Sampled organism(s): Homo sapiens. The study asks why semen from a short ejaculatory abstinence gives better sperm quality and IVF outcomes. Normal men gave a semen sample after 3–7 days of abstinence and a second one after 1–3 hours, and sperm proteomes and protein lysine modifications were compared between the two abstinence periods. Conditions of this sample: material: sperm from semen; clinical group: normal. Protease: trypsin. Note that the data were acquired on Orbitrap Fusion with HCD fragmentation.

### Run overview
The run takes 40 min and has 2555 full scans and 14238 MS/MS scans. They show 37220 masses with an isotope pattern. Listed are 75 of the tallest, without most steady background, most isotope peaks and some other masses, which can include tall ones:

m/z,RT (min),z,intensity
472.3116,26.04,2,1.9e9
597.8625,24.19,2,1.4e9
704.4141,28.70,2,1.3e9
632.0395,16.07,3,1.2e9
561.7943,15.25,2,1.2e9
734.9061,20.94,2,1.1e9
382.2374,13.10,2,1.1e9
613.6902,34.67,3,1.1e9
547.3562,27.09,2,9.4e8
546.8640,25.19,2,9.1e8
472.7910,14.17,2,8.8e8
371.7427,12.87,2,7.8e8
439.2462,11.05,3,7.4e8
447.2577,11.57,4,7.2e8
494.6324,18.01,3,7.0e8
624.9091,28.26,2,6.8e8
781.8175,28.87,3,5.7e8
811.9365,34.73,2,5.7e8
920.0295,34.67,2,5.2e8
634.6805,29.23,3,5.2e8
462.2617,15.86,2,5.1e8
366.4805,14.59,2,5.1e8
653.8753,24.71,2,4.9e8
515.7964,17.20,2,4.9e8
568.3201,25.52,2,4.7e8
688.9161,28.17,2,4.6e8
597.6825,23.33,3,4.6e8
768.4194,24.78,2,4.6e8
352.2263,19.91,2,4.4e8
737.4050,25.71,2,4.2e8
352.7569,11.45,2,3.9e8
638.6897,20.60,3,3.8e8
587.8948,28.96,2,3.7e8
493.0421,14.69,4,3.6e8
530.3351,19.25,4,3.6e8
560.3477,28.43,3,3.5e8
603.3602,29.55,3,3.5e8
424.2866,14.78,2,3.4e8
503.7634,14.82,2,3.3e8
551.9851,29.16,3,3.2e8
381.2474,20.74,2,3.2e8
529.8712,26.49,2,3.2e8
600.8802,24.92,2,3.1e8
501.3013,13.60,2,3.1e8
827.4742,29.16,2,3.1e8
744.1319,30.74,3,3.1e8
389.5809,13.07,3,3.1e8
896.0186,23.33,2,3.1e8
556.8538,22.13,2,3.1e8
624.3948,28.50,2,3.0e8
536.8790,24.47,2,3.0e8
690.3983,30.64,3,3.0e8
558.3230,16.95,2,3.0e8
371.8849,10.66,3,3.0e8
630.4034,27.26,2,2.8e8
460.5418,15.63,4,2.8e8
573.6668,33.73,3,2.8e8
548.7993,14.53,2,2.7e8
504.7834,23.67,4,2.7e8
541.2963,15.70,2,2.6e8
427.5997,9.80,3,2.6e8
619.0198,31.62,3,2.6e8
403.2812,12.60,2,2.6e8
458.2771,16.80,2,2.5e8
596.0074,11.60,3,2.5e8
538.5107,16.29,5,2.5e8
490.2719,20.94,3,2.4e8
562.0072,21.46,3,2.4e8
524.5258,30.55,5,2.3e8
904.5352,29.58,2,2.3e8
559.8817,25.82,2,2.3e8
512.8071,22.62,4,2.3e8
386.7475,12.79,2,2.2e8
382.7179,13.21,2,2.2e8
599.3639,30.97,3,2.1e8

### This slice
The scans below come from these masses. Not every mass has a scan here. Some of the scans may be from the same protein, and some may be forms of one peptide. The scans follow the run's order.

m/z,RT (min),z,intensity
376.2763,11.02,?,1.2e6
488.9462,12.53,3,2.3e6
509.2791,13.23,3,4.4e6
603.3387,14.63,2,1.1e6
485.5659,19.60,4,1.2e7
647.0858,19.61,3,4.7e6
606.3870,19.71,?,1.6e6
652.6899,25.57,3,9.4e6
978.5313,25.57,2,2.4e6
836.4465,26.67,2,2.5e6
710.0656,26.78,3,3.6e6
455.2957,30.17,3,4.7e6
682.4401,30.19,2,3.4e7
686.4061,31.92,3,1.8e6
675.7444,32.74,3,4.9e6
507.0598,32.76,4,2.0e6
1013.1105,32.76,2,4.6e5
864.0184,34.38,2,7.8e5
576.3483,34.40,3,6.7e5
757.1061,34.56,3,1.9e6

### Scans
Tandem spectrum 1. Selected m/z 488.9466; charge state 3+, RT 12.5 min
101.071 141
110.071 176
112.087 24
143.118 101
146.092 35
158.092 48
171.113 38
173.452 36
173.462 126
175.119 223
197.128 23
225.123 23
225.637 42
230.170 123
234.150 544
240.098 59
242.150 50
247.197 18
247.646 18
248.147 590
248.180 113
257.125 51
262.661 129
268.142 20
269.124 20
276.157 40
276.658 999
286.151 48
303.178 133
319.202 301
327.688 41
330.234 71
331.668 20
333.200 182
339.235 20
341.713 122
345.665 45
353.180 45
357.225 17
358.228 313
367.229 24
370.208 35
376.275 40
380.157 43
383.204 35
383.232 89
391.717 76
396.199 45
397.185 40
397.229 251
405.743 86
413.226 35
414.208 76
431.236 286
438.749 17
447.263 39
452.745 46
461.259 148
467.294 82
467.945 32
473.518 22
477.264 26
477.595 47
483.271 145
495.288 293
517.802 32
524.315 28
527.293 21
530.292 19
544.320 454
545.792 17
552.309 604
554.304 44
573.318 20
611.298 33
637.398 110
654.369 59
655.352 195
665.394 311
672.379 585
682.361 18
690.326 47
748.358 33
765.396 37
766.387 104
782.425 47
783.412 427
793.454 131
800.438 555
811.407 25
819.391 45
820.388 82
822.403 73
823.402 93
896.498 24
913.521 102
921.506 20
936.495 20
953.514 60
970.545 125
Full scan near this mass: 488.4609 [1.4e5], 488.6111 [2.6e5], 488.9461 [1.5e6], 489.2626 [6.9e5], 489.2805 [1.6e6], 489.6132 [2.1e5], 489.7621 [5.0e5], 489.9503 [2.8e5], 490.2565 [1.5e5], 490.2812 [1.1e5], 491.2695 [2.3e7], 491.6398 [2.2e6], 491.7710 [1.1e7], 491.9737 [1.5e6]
Best hit: (+229.16)-QHGLQQLQQR
Match probability: 0.99
Labelled peaks: 101.071 -> immonium Q | 110.071 -> immonium H | 112.087 -> immonium R-NH3 | 143.118 -> GL-CO internal | 158.092 -> y1-NH3 | 171.113 -> GL internal | 175.119 -> y1 | 230.170 -> whole tag | 242.150 -> LQ internal | 248.147 -> b2++ | 257.125 -> QQ internal | 268.142 -> b3-NH3++ | 276.658 -> b3++ | 286.151 -> y2-NH3 | 303.178 -> y2 | 330.234 -> a1 | 333.200 -> b4++ | 358.228 -> b1 | 370.208 -> LQQ internal | 397.229 -> b5++ | 413.226 -> y3-H2O | 414.208 -> y3-NH3 | 431.236 -> y3 | 452.745 -> b6-NH3++ | 461.259 -> b6++ | 467.294 -> a2 | 477.264 -> y8-NH3++ | 483.271 -> precursor-NH3+++ | 495.288 -> b2 | 517.802 -> b7++ | 524.315 -> a3 | 527.293 -> y4-NH3 | 544.320 -> y4 | 545.792 -> y9-NH3++ | 552.309 -> b3 | 554.304 -> y9++ | 573.318 -> b8-NH3++ | 637.398 -> a4 | 655.352 -> y5-NH3 | 665.394 -> b4 | 672.379 -> y5 | 783.412 -> y6-NH3 | 793.454 -> b5 | 800.438 -> y6 | 896.498 -> y7-NH3 | 913.521 -> y7 | 921.506 -> b6 | 953.514 -> y8-NH3 | 970.545 -> y8

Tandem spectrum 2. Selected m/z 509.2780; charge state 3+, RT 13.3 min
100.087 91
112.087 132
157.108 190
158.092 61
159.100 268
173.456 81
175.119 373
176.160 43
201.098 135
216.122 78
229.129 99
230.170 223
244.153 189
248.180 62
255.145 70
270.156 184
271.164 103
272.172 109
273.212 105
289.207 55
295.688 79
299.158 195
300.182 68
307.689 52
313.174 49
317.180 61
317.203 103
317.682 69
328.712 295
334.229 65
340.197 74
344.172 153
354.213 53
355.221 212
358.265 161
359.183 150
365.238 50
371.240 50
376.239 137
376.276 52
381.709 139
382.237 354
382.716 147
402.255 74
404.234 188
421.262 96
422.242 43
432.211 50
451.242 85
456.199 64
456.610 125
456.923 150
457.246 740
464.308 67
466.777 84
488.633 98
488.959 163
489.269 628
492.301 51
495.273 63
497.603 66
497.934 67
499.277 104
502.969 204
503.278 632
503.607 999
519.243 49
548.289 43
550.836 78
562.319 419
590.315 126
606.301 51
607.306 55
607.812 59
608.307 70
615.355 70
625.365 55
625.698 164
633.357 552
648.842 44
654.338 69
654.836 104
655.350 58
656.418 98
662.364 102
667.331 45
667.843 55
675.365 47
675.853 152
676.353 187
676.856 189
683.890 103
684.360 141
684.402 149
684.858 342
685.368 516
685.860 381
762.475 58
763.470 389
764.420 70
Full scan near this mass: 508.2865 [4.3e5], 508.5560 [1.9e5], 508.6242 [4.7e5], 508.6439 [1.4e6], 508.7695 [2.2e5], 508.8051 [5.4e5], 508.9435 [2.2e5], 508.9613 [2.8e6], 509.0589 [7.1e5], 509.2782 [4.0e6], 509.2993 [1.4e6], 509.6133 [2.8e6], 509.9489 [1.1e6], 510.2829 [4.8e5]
Best hit: no peptide assigned

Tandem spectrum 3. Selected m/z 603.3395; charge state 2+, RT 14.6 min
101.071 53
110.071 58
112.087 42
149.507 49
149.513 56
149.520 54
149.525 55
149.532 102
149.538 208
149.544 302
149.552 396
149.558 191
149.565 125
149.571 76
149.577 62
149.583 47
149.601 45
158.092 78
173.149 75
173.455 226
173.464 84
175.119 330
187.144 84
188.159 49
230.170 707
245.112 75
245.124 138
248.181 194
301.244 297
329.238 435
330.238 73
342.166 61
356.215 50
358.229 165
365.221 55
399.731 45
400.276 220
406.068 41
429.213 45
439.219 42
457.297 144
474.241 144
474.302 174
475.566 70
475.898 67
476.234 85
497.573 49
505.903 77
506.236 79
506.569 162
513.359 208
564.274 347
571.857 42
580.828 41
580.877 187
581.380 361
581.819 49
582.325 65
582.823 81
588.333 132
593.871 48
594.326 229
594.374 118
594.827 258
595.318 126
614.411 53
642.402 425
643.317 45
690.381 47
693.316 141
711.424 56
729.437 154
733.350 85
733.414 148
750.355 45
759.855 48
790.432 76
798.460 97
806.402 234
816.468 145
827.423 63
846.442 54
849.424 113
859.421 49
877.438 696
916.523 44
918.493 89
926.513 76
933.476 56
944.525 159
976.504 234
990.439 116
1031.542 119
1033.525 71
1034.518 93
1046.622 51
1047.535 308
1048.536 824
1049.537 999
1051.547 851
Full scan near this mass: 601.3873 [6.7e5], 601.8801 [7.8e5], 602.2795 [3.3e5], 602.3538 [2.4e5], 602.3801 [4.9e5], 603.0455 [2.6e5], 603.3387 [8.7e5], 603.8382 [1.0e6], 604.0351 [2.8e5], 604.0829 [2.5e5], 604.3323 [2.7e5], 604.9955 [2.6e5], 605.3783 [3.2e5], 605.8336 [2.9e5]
Best hit: (+229.16)-VALESSQSR
Match probability: 0.99
Labelled peaks: 101.071 -> immonium Q | 112.087 -> immonium R-NH3 | 158.092 -> y1-NH3 | 175.119 -> y1 | 230.170 -> whole tag | 245.124 -> y2-NH3 | 301.244 -> a1 | 329.238 -> b1 | 400.276 -> b2 | 439.219 -> y8++ | 513.359 -> b3 | 564.274 -> y5 | 594.827 -> precursor-NH3++ | 614.411 -> a4 | 642.402 -> b4 | 693.316 -> y6 | 711.424 -> b5-H2O | 729.437 -> b5 | 798.460 -> b6-H2O | 806.402 -> y7 | 816.468 -> b6 | 859.421 -> y8-H2O | 877.438 -> y8 | 926.513 -> b7-H2O | 944.525 -> b7
Likely also present: (+229.16)-QVFEGQNR [z=2] - 457.297 -> b2 | 474.241 -> y4 | 750.355 -> y6 | 790.432 -> b5 | 849.424 -> y7 | 918.493 -> b6

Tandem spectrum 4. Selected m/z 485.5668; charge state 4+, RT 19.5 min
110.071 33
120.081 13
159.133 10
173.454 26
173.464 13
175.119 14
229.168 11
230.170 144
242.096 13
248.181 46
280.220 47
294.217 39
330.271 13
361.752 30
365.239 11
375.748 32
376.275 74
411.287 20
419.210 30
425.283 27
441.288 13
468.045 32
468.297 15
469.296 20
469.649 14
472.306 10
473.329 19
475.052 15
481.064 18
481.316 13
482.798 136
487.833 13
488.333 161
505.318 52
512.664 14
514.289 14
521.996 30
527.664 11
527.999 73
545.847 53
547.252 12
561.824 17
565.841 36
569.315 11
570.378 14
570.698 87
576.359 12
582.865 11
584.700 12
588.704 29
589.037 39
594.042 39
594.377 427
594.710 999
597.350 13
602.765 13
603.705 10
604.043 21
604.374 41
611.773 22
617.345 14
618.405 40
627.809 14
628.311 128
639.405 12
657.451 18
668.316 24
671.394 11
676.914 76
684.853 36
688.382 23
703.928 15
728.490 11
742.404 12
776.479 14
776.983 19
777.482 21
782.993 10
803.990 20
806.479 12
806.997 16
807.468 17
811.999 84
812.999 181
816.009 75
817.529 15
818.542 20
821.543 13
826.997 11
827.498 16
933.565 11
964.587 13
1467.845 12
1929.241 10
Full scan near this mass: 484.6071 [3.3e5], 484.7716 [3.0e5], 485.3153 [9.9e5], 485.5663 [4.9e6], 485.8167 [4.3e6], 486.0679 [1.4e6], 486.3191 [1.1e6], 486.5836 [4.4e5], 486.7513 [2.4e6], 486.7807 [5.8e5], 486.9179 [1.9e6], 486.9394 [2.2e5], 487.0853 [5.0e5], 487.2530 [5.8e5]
Best hit: (+229.16)-K(+229.16)YVDK(+229.16)LEK(+229.16)
Match probability: 0.99
Labelled peaks: 230.170 -> whole tag | 294.217 -> b1++ | 375.748 -> b2++ | 376.275 -> y1 | 425.283 -> b3++ | 441.288 -> b5+++ | 481.064 -> precursor-H2O++++ | 481.316 -> precursor-H2O++++ 13C | 482.798 -> b4++ | 488.333 -> y4++ | 505.318 -> y2 | 521.996 -> b7+++ | 545.847 -> y5++ | 618.405 -> y3 | 676.914 -> y7++ | 964.587 -> b4

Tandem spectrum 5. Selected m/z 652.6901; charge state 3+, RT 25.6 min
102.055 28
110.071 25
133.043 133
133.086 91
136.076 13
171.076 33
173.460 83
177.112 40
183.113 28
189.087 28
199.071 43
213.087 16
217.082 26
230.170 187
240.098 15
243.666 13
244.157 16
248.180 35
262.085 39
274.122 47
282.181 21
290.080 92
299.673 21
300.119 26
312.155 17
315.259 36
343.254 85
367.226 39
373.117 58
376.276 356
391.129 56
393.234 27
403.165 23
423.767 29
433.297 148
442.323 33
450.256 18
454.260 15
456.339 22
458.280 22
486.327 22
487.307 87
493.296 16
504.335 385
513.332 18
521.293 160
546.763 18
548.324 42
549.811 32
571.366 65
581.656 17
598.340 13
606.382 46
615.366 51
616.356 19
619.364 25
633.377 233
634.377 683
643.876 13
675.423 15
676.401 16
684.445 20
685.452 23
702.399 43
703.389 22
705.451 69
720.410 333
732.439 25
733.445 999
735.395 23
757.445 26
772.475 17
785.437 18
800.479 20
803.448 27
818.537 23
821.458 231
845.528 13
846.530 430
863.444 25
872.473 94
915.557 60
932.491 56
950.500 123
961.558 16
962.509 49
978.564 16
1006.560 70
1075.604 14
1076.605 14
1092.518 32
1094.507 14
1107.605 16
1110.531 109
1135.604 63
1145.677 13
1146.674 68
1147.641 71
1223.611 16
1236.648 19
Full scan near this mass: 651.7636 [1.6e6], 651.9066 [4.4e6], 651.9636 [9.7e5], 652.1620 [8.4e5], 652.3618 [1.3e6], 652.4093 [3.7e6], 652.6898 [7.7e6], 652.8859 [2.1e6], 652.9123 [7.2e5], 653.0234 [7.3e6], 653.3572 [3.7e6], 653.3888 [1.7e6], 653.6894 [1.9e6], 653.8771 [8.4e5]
Best hit: (+229.16)-YGALVIC(+57.02)ETSEQK(+229.16)
Match probability: 0.99
Labelled peaks: 102.055 -> immonium E | 133.043 -> immonium C(cam) | 136.076 -> immonium Y | 171.076 -> TS-H2O internal | 189.087 -> TS internal | 199.071 -> SE-H2O internal | 217.082 -> SE internal | 230.170 -> whole tag | 244.157 -> y2-NH3++ | 262.085 -> C(+57.02)E-CO internal | 274.122 -> IC(+57.02) internal | 290.080 -> C(+57.02)E internal | 373.117 -> C(+57.02)ET-H2O internal | 376.276 -> y1 | 391.129 -> C(+57.02)ET internal | 393.234 -> b1 | 403.165 -> IC(+57.02)E internal | 450.256 -> b2 | 486.327 -> y2-H2O | 487.307 -> y2-NH3 | 493.296 -> a3 | 504.335 -> y2 | 521.293 -> b3 | 546.763 -> y7-H2O++ | 606.382 -> a4 | 615.366 -> y3-H2O | 633.377 -> y3 | 634.377 -> b4 | 702.399 -> y4-H2O | 703.389 -> y4-NH3 | 705.451 -> a5 | 720.410 -> y4 | 733.445 -> b5 | 803.448 -> y5-H2O | 818.537 -> a6 | 821.458 -> y5 | 846.530 -> b6 | 932.491 -> y6-H2O | 950.500 -> y6 | 978.564 -> a7 | 1006.560 -> b7 | 1092.518 -> y7-H2O | 1107.605 -> a8 | 1110.531 -> y7 | 1135.604 -> b8 | 1223.611 -> y8 | 1236.648 -> b9

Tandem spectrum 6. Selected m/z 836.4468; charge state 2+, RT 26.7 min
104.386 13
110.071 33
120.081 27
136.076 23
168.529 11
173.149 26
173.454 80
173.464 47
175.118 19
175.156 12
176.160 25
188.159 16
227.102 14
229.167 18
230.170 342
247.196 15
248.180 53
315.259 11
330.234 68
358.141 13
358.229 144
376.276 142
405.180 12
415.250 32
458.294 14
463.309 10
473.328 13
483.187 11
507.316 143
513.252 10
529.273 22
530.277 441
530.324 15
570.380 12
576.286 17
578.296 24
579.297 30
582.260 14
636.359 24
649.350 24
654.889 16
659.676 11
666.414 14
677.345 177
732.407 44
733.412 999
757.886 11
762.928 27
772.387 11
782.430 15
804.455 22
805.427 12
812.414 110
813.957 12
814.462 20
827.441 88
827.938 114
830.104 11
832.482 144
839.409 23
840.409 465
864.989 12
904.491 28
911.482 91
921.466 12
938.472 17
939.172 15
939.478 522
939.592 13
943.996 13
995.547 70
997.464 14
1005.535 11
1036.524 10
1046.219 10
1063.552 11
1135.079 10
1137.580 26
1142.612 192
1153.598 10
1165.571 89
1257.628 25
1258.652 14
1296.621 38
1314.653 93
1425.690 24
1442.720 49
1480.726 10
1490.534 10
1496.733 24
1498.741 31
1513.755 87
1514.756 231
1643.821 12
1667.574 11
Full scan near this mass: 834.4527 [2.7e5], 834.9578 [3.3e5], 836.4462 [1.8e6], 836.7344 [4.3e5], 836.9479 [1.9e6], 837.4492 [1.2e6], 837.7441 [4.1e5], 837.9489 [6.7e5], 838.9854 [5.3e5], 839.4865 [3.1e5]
Best hit: (+229.16)-QGDFYVPEMK(+229.16)
Match probability: 0.99
Labelled peaks: 120.081 -> immonium F | 136.076 -> immonium Y | 227.102 -> PE internal | 230.170 -> whole tag | 330.234 -> a1 | 358.141 -> PEM internal | 358.229 -> b1 | 376.276 -> y1 | 415.250 -> b2 | 483.187 -> GDFY internal | 507.316 -> y2 | 513.252 -> b3-NH3 | 530.277 -> b3 | 636.359 -> y3 | 649.350 -> a4 | 677.345 -> b4 | 733.412 -> y4 | 812.414 -> a5 | 814.462 -> y5-H2O | 827.441 -> precursor-H2O++ | 827.938 -> precursor-NH3++ | 832.482 -> y5 | 840.409 -> b5 | 911.482 -> a6 | 921.466 -> b6-H2O | 939.478 -> b6 | 995.547 -> y6 | 1036.524 -> b7 | 1137.580 -> a8 | 1142.612 -> y7 | 1165.571 -> b8 | 1257.628 -> y8 | 1296.621 -> b9 | 1314.653 -> y9

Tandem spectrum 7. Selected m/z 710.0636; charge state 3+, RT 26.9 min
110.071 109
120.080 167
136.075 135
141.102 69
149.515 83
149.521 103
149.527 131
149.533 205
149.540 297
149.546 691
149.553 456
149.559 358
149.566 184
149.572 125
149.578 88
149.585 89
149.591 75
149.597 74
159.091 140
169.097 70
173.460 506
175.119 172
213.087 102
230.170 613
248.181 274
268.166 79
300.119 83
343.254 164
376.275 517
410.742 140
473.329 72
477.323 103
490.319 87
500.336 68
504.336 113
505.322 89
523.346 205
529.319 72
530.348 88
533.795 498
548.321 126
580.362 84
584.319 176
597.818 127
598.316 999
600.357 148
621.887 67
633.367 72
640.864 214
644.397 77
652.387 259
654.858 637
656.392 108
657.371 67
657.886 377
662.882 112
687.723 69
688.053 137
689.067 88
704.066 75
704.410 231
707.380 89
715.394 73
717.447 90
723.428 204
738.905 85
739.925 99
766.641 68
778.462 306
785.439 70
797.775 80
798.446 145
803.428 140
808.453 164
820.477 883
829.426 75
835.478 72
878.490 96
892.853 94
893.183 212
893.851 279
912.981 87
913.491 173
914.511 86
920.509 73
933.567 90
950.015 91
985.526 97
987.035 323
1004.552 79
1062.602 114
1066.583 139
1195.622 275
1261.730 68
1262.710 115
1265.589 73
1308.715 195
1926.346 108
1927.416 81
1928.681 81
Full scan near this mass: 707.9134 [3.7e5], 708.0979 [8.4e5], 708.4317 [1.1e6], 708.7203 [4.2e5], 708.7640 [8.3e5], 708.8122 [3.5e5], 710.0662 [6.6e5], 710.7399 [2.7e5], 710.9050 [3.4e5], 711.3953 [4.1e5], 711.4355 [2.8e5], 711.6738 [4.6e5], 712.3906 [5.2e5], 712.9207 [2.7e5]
Best hit: not identified

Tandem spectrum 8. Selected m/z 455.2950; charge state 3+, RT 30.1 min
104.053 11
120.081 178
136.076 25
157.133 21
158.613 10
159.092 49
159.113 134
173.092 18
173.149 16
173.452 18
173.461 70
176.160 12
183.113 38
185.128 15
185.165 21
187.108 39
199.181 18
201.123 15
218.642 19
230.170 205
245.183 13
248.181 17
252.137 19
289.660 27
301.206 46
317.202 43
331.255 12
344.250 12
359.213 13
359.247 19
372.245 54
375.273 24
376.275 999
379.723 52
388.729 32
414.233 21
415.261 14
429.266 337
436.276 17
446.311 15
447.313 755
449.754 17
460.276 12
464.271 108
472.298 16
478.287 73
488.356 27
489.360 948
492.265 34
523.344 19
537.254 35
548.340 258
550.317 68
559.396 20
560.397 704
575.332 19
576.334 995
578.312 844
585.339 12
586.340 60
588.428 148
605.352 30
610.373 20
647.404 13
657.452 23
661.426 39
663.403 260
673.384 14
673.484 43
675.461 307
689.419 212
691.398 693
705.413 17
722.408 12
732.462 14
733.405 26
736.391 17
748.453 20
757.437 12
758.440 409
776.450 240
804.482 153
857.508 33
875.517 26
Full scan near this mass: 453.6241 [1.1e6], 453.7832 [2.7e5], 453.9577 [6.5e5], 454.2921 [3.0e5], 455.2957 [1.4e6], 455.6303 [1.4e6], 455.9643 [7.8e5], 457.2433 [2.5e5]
Best hit: (+229.16)-AAGFISVLK(+229.16)
Match probability: 0.99
Labelled peaks: 120.081 -> immonium F | 159.113 -> SV-CO internal | 183.113 -> IS-H2O internal | 187.108 -> SV internal | 201.123 -> IS internal | 230.170 -> whole tag | 245.183 -> y2++ | 301.206 -> b1 | 344.250 -> a2 | 359.247 -> y1-NH3 | 372.245 -> b2 | 376.275 -> y1 | 429.266 -> b3 | 489.360 -> y2 | 548.340 -> a4 | 576.334 -> b4 | 588.428 -> y3 | 657.452 -> y4-H2O | 661.426 -> a5 | 675.461 -> y4 | 689.419 -> b5 | 748.453 -> a6 | 758.440 -> b6-H2O | 776.450 -> b6 | 857.508 -> b7-H2O | 875.517 -> b7

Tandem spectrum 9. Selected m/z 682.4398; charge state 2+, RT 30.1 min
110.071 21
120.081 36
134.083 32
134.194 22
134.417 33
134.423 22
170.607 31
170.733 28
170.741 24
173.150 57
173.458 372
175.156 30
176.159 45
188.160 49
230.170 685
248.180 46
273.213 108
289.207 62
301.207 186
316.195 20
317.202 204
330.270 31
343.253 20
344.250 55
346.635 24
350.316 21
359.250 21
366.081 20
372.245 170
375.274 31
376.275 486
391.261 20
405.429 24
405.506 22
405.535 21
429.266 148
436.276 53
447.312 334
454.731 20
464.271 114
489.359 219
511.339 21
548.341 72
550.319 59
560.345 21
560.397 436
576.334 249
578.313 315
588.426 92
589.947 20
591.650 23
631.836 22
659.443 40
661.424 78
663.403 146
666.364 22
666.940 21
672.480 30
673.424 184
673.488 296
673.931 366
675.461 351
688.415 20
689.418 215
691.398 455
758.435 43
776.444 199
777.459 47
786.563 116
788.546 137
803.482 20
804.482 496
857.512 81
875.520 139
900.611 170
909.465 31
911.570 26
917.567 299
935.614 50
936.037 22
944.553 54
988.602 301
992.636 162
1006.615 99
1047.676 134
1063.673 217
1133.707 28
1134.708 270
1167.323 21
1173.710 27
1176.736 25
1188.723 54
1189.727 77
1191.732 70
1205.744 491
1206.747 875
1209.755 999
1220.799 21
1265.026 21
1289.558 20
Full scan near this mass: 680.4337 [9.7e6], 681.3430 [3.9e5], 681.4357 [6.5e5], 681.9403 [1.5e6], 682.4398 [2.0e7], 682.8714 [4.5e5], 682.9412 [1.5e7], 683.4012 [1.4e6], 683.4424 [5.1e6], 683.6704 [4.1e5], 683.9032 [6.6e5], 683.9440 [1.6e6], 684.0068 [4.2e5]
Same neutral mass as scan 8, in a different charge state and at about the same time. Shared peaks include that scan's b4, b5, b6, b7, y1, y2, y3 and y4.
Best hit: (+229.16)-AAGFISVLK(+229.16)
Match probability: 0.99
Labelled peaks: 120.081 -> immonium F | 230.170 -> whole tag | 273.213 -> a1 | 301.207 -> b1 | 344.250 -> a2 | 359.250 -> y1-NH3 | 372.245 -> b2 | 376.275 -> y1 | 429.266 -> b3 | 489.359 -> y2 | 548.341 -> a4 | 576.334 -> b4 | 588.426 -> y3 | 661.424 -> a5 | 673.931 -> precursor-NH3++ | 675.461 -> y4 | 689.418 -> b5 | 758.435 -> b6-H2O | 776.444 -> b6 | 788.546 -> y5 | 857.512 -> b7-H2O | 875.520 -> b7 | 935.614 -> y6 | 988.602 -> b8 | 992.636 -> y7 | 1063.673 -> y8

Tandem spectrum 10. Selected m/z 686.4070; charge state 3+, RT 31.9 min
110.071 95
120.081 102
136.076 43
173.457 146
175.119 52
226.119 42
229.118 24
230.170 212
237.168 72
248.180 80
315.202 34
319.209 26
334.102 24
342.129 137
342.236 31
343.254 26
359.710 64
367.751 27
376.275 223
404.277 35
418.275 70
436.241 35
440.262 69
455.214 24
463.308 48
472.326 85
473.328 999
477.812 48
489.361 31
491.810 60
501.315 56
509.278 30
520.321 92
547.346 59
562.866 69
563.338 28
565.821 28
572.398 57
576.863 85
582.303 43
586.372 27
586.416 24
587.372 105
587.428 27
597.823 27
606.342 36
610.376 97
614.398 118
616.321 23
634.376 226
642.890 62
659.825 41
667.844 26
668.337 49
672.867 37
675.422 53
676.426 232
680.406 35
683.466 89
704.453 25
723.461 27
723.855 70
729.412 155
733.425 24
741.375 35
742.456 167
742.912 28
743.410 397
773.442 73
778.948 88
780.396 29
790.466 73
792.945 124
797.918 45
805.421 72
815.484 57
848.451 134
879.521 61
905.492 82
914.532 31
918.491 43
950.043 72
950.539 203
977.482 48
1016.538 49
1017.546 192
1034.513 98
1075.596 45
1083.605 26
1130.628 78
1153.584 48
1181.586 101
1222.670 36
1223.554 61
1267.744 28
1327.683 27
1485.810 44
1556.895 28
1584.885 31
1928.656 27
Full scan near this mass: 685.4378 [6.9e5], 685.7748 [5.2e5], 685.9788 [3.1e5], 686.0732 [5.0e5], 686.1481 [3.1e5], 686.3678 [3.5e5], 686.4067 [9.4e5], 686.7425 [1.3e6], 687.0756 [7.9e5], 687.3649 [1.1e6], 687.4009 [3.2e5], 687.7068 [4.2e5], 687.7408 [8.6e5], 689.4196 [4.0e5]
Best hit: (+229.16)-K(+229.16)FTFGLDW(+31.99)VPK(+229.16)
Match probability: 0.90
Labelled peaks: 120.081 -> immonium F | 230.170 -> whole tag | 237.168 -> y2++ | 367.751 -> b2++ | 376.275 -> y1 | 418.275 -> b3++ | 473.328 -> y2 | 491.810 -> b4++ | 520.321 -> b5++ | 572.398 -> y3 | 576.863 -> b6++ | 587.428 -> b1 | 634.376 -> b7++ | 680.406 -> precursor-H2O+++ | 743.410 -> b8++ | 773.442 -> y4-NH3 | 790.466 -> y4 | 792.945 -> b9++ | 905.492 -> y5 | 1075.596 -> y7 | 1222.670 -> y8 | 1267.744 -> b7 | 1485.810 -> b8 | 1556.895 -> a9 | 1584.885 -> b9

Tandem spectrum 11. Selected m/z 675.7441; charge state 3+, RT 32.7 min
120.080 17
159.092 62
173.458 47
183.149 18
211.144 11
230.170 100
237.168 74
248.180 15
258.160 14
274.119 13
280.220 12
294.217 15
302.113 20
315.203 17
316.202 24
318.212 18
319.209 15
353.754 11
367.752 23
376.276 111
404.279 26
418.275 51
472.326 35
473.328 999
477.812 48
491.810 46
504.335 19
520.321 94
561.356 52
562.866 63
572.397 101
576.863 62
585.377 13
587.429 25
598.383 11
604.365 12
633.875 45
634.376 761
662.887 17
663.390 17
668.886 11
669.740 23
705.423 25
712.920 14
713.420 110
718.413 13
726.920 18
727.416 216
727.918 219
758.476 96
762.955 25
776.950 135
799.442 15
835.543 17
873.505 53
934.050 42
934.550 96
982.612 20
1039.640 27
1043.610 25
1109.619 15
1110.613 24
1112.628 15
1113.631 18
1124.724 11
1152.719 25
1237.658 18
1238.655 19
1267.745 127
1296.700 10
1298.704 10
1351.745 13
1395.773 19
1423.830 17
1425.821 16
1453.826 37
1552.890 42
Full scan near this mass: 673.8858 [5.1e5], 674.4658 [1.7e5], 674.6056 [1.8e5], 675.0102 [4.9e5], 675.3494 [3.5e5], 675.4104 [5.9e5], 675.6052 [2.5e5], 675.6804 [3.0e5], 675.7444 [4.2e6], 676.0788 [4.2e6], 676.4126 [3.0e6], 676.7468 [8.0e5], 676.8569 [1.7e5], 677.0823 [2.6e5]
Compared with scan 10, this peptide measures about 31.99 Da lighter. Recurring here: that scan's b5++, b6++, b7, b7++, y1, y2, y2++ and y3. Shifted by that mass, divided by the ion's charge: scan 10's b8 to 1453.826, b8++ to 727.416, b9 to 1552.890, b9++ to 776.950, y4 to 758.476.
Best hit: (+229.16)-K(+229.16)FTFGLDWVPK(+229.16)
Match probability: 0.99
Labelled peaks: 120.080 -> immonium F | 159.092 -> immonium W | 230.170 -> whole tag | 237.168 -> y2++ | 274.119 -> DW-CO internal | 294.217 -> b1++ | 302.113 -> DW internal | 367.752 -> b2++ | 376.276 -> y1 | 418.275 -> b3++ | 473.328 -> y2 | 491.810 -> b4++ | 520.321 -> b5++ | 572.397 -> y3 | 576.863 -> b6++ | 587.429 -> b1 | 634.376 -> b7++ | 669.740 -> precursor-H2O+++ | 718.413 -> b8-H2O++ | 727.416 -> b8++ | 727.918 -> b8++ 13C | 758.476 -> y4 | 776.950 -> b9++ | 835.543 -> b3 | 873.505 -> y5 | 982.612 -> b4 | 1039.640 -> b5 | 1043.610 -> y7 | 1124.724 -> a6 | 1152.719 -> b6 | 1267.745 -> b7 | 1425.821 -> a8 | 1453.826 -> b8 | 1552.890 -> b9

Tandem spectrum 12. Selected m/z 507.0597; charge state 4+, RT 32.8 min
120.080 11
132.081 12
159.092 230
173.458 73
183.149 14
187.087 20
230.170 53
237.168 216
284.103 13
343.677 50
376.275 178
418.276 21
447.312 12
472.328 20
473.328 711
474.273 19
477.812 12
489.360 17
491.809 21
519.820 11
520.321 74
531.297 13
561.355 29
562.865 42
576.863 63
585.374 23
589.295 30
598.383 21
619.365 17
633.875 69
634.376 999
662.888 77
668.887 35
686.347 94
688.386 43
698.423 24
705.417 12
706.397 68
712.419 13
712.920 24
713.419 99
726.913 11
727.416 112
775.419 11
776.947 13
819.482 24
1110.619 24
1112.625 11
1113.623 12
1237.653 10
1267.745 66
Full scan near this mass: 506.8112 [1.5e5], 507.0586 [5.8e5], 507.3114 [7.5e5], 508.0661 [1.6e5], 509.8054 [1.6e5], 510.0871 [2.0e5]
Same neutral mass as scan 11, in a different charge state and at about the same time. The peaks in common include scan 11's b6++, b7, b7++, b8++, b9++, y1, y2 and y2++.
Best hit: (+229.16)-K(+229.16)FTFGLDWVPK(+229.16)
Match probability: 0.99
Labelled peaks: 120.080 -> immonium F | 159.092 -> immonium W | 230.170 -> whole tag | 237.168 -> y2++ | 376.275 -> y1 | 418.276 -> b3++ | 473.328 -> y2 | 491.809 -> b4++ | 520.321 -> b5++ | 576.863 -> b6++ | 634.376 -> b7++ | 727.416 -> b8++ | 776.947 -> b9++ | 1267.745 -> b7

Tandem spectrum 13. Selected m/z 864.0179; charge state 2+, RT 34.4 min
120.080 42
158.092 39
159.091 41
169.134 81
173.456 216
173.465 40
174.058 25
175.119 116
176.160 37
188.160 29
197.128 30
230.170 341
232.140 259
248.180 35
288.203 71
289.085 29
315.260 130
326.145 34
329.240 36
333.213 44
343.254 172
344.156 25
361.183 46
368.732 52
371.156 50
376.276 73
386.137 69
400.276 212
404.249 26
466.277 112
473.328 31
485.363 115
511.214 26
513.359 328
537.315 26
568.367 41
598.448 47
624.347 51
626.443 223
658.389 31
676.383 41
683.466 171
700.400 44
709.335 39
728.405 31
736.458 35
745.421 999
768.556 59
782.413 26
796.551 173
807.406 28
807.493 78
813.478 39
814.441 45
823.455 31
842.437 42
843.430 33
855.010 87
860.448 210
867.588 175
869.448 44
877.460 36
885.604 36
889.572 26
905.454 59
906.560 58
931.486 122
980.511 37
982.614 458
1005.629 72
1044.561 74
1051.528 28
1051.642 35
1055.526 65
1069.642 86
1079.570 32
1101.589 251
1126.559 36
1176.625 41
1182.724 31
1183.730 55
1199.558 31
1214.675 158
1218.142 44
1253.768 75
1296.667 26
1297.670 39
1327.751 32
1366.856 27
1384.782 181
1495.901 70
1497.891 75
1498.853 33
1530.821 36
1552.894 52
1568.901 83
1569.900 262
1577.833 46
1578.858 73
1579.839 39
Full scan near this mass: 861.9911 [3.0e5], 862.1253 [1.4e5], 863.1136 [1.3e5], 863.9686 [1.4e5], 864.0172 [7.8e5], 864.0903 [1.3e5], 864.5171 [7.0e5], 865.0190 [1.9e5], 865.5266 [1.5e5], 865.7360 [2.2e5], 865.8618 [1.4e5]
Best hit: (+229.16)-LGLLGLAN(+0.98)SLAIEGR
Match probability: 0.99
Labelled peaks: 158.092 -> y1-NH3 | 175.119 -> y1 | 230.170 -> whole tag | 232.140 -> y2 | 315.260 -> a1 | 343.254 -> b1 | 344.156 -> y3-NH3 | 361.183 -> y3 | 400.276 -> b2 | 485.363 -> a3 | 513.359 -> b3 | 598.448 -> a4 | 626.443 -> b4 | 658.389 -> y6 | 683.466 -> b5 | 745.421 -> y7 | 768.556 -> a6 | 796.551 -> b6 | 842.437 -> y8-H2O | 855.010 -> precursor-H2O++ | 860.448 -> y8 | 867.588 -> b7 | 931.486 -> y9 | 982.614 -> b8 | 1044.561 -> y10 | 1051.642 -> b9-H2O | 1069.642 -> b9 | 1101.589 -> y11 | 1182.724 -> b10 | 1214.675 -> y12 | 1253.768 -> b11 | 1327.751 -> y13 | 1366.856 -> b12 | 1384.782 -> y14 | 1495.901 -> b13

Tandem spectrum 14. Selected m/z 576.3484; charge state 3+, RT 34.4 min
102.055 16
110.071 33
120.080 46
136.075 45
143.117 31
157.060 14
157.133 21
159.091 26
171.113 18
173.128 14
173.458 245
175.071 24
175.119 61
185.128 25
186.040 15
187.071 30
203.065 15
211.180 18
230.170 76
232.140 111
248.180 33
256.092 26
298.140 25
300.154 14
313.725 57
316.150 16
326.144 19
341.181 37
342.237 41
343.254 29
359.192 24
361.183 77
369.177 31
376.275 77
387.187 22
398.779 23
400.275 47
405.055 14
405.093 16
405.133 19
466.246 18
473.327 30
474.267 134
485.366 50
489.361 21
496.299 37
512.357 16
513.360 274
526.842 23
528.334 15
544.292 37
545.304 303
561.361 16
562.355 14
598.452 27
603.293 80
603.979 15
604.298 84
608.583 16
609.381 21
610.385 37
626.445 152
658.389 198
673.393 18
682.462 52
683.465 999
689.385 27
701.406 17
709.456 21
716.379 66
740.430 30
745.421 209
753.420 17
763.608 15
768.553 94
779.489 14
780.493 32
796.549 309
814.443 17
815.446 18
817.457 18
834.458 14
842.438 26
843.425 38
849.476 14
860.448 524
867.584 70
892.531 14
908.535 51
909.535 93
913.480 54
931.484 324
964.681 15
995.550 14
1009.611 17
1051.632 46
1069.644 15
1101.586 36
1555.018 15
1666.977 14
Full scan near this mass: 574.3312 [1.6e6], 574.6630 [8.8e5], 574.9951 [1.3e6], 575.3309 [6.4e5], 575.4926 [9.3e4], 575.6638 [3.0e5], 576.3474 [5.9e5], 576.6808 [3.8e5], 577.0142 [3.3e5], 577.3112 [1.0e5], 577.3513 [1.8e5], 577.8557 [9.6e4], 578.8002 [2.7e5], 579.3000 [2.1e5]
Same neutral mass as scan 13, at another charge and at about the same time. Shared peaks include that scan's y1, y2, y3, y6, y7, y8, y9 and y11.
Best hit: (+229.16)-LGLLGLAN(+0.98)SLAIEGR
Match probability: 0.99
Labelled peaks: 102.055 -> immonium E | 143.117 -> GL-CO internal | 157.133 -> LA-CO internal | 171.113 -> GL internal | 175.071 -> N(+0.98)S-CO internal | 175.119 -> y1 | 185.128 -> LA internal | 187.071 -> AN(+0.98) internal | 203.065 -> N(+0.98)S internal | 230.170 -> whole tag | 232.140 -> y2 | 298.140 -> N(+0.98)SL-H2O internal | 300.154 -> LAN(+0.98) internal | 316.150 -> N(+0.98)SL internal | 343.254 -> b1 | 361.183 -> y3 | 387.187 -> LAN(+0.98)S internal | 400.275 -> b2 | 466.246 -> y9++ | 474.267 -> y4 | 485.366 -> a3 | 513.360 -> b3 | 545.304 -> y5 | 598.452 -> a4 | 626.445 -> b4 | 658.389 -> y6 | 683.465 -> b5 | 745.421 -> y7 | 768.553 -> a6 | 796.549 -> b6 | 842.438 -> y8-H2O | 843.425 -> y8-NH3 | 860.448 -> y8 | 867.584 -> b7 | 913.480 -> y9-H2O | 931.484 -> y9 | 1051.632 -> b9-H2O | 1069.644 -> b9 | 1101.586 -> y11

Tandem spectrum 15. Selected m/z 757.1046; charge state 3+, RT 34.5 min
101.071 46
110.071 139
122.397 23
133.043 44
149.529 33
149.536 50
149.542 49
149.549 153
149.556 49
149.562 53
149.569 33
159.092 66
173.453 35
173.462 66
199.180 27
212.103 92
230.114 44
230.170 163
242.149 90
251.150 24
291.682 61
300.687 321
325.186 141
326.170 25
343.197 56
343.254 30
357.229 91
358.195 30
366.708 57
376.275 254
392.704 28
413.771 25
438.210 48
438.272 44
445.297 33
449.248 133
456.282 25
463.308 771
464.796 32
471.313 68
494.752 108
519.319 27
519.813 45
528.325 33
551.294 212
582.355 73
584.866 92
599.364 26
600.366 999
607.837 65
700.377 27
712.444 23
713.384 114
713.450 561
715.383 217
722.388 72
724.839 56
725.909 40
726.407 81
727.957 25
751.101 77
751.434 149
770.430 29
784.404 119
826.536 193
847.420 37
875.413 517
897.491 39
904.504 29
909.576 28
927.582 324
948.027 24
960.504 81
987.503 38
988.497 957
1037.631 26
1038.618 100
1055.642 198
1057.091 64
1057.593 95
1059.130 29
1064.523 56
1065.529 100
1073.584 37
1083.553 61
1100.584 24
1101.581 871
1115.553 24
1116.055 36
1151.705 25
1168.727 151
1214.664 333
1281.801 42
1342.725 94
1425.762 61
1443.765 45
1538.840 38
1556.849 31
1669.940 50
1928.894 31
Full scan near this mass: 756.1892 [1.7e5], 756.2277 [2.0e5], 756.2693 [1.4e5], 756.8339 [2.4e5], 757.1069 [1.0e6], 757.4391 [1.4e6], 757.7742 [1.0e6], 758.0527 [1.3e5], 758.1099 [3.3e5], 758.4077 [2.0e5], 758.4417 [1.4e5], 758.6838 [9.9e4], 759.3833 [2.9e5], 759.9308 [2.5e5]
Best hit: (+229.16)-QLEDC(+57.02)LILQTLLHSK(+229.16)
Match probability: 0.98
Labelled peaks: 101.071 -> immonium Q | 110.071 -> immonium H | 133.043 -> immonium C(cam) | 212.103 -> QT-H2O internal | 230.114 -> QT internal | 230.170 -> whole tag | 242.149 -> LQ internal | 251.150 -> LH internal | 291.682 -> y3-H2O++ | 300.687 -> y3++ | 325.186 -> LQT-H2O internal | 343.197 -> LQT internal | 357.229 -> y4++ | 376.275 -> y1 | 413.771 -> y5++ | 445.297 -> y2-H2O | 456.282 -> ILQT internal | 463.308 -> y2 | 471.313 -> b2 | 519.319 -> y7-H2O++ | 519.813 -> y7-NH3++ | 528.325 -> y7++ | 582.355 -> y3-H2O | 584.866 -> y8++ | 713.450 -> y4 | 715.383 -> b4 | 751.101 -> precursor-H2O+++ | 751.434 -> precursor-NH3+++ | 826.536 -> y5 | 847.420 -> a5 | 875.413 -> b5 | 909.576 -> y6-H2O | 927.582 -> y6 | 948.027 -> y14-NH3++ | 960.504 -> a6 | 988.497 -> b6 | 1037.631 -> y7-H2O | 1038.618 -> y7-NH3 | 1055.642 -> y7 | 1073.584 -> a7 | 1101.581 -> b7 | 1151.705 -> y8-NH3 | 1168.727 -> y8 | 1214.664 -> b8 | 1281.801 -> y9 | 1342.725 -> b9 | 1425.762 -> b10-H2O | 1443.765 -> b10 | 1538.840 -> b11-H2O | 1556.849 -> b11 | 1669.940 -> b12

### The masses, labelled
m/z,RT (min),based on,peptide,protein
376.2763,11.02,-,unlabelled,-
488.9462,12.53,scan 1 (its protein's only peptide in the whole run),(+229.16)-QHGLQQLQQR,ZMYND12 (rests on one peptide)
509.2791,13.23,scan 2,unlabelled,-
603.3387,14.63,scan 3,(+229.16)-VALESSQSR,CCDC27
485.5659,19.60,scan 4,(+229.16)-K(+229.16)YVDK(+229.16)LEK(+229.16),USP5
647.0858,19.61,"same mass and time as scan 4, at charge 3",(+229.16)-K(+229.16)YVDK(+229.16)LEK(+229.16),USP5
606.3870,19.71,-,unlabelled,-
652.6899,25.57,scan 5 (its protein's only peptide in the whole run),(+229.16)-YGALVIC(+57.02)ETSEQK(+229.16),TSFM (rests on one peptide)
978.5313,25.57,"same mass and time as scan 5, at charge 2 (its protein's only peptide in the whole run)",(+229.16)-YGALVIC(+57.02)ETSEQK(+229.16),TSFM (rests on one peptide)
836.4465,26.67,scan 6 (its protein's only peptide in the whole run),(+229.16)-QGDFYVPEMK(+229.16),TEX264 (rests on one peptide)
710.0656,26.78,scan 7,unlabelled,-
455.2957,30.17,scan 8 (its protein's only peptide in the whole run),(+229.16)-AAGFISVLK(+229.16),SLC2A5 (rests on one peptide)
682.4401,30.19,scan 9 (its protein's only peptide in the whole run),(+229.16)-AAGFISVLK(+229.16),SLC2A5 (rests on one peptide)
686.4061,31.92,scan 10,(+229.16)-K(+229.16)FTFGLDW(+31.99)VPK(+229.16),USP5 (or a close relative)
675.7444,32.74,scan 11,(+229.16)-K(+229.16)FTFGLDWVPK(+229.16),USP5 (or a close relative)
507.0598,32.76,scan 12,(+229.16)-K(+229.16)FTFGLDWVPK(+229.16),USP5 (or a close relative)
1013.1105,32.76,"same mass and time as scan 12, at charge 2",(+229.16)-K(+229.16)FTFGLDWVPK(+229.16),USP5 (or a close relative)
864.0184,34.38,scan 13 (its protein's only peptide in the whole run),(+229.16)-LGLLGLAN(+0.98)SLAIEGR,HSD17B4 (rests on one peptide)
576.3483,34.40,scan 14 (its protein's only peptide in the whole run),(+229.16)-LGLLGLAN(+0.98)SLAIEGR,HSD17B4 (rests on one peptide)
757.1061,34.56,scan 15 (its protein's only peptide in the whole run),(+229.16)-QLEDC(+57.02)LILQTLLHSK(+229.16),RAB3GAP2 (rests on one peptide)

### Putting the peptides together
- Scans 4, 10, 11 and 12: 2 peptides of Ubiquitin carboxyl-terminal hydrolase 5 (USP5, P45974). These scans cover residues 353-360 and 575-585 of its 858 residues. 1 of the peptides could also come from a close relative.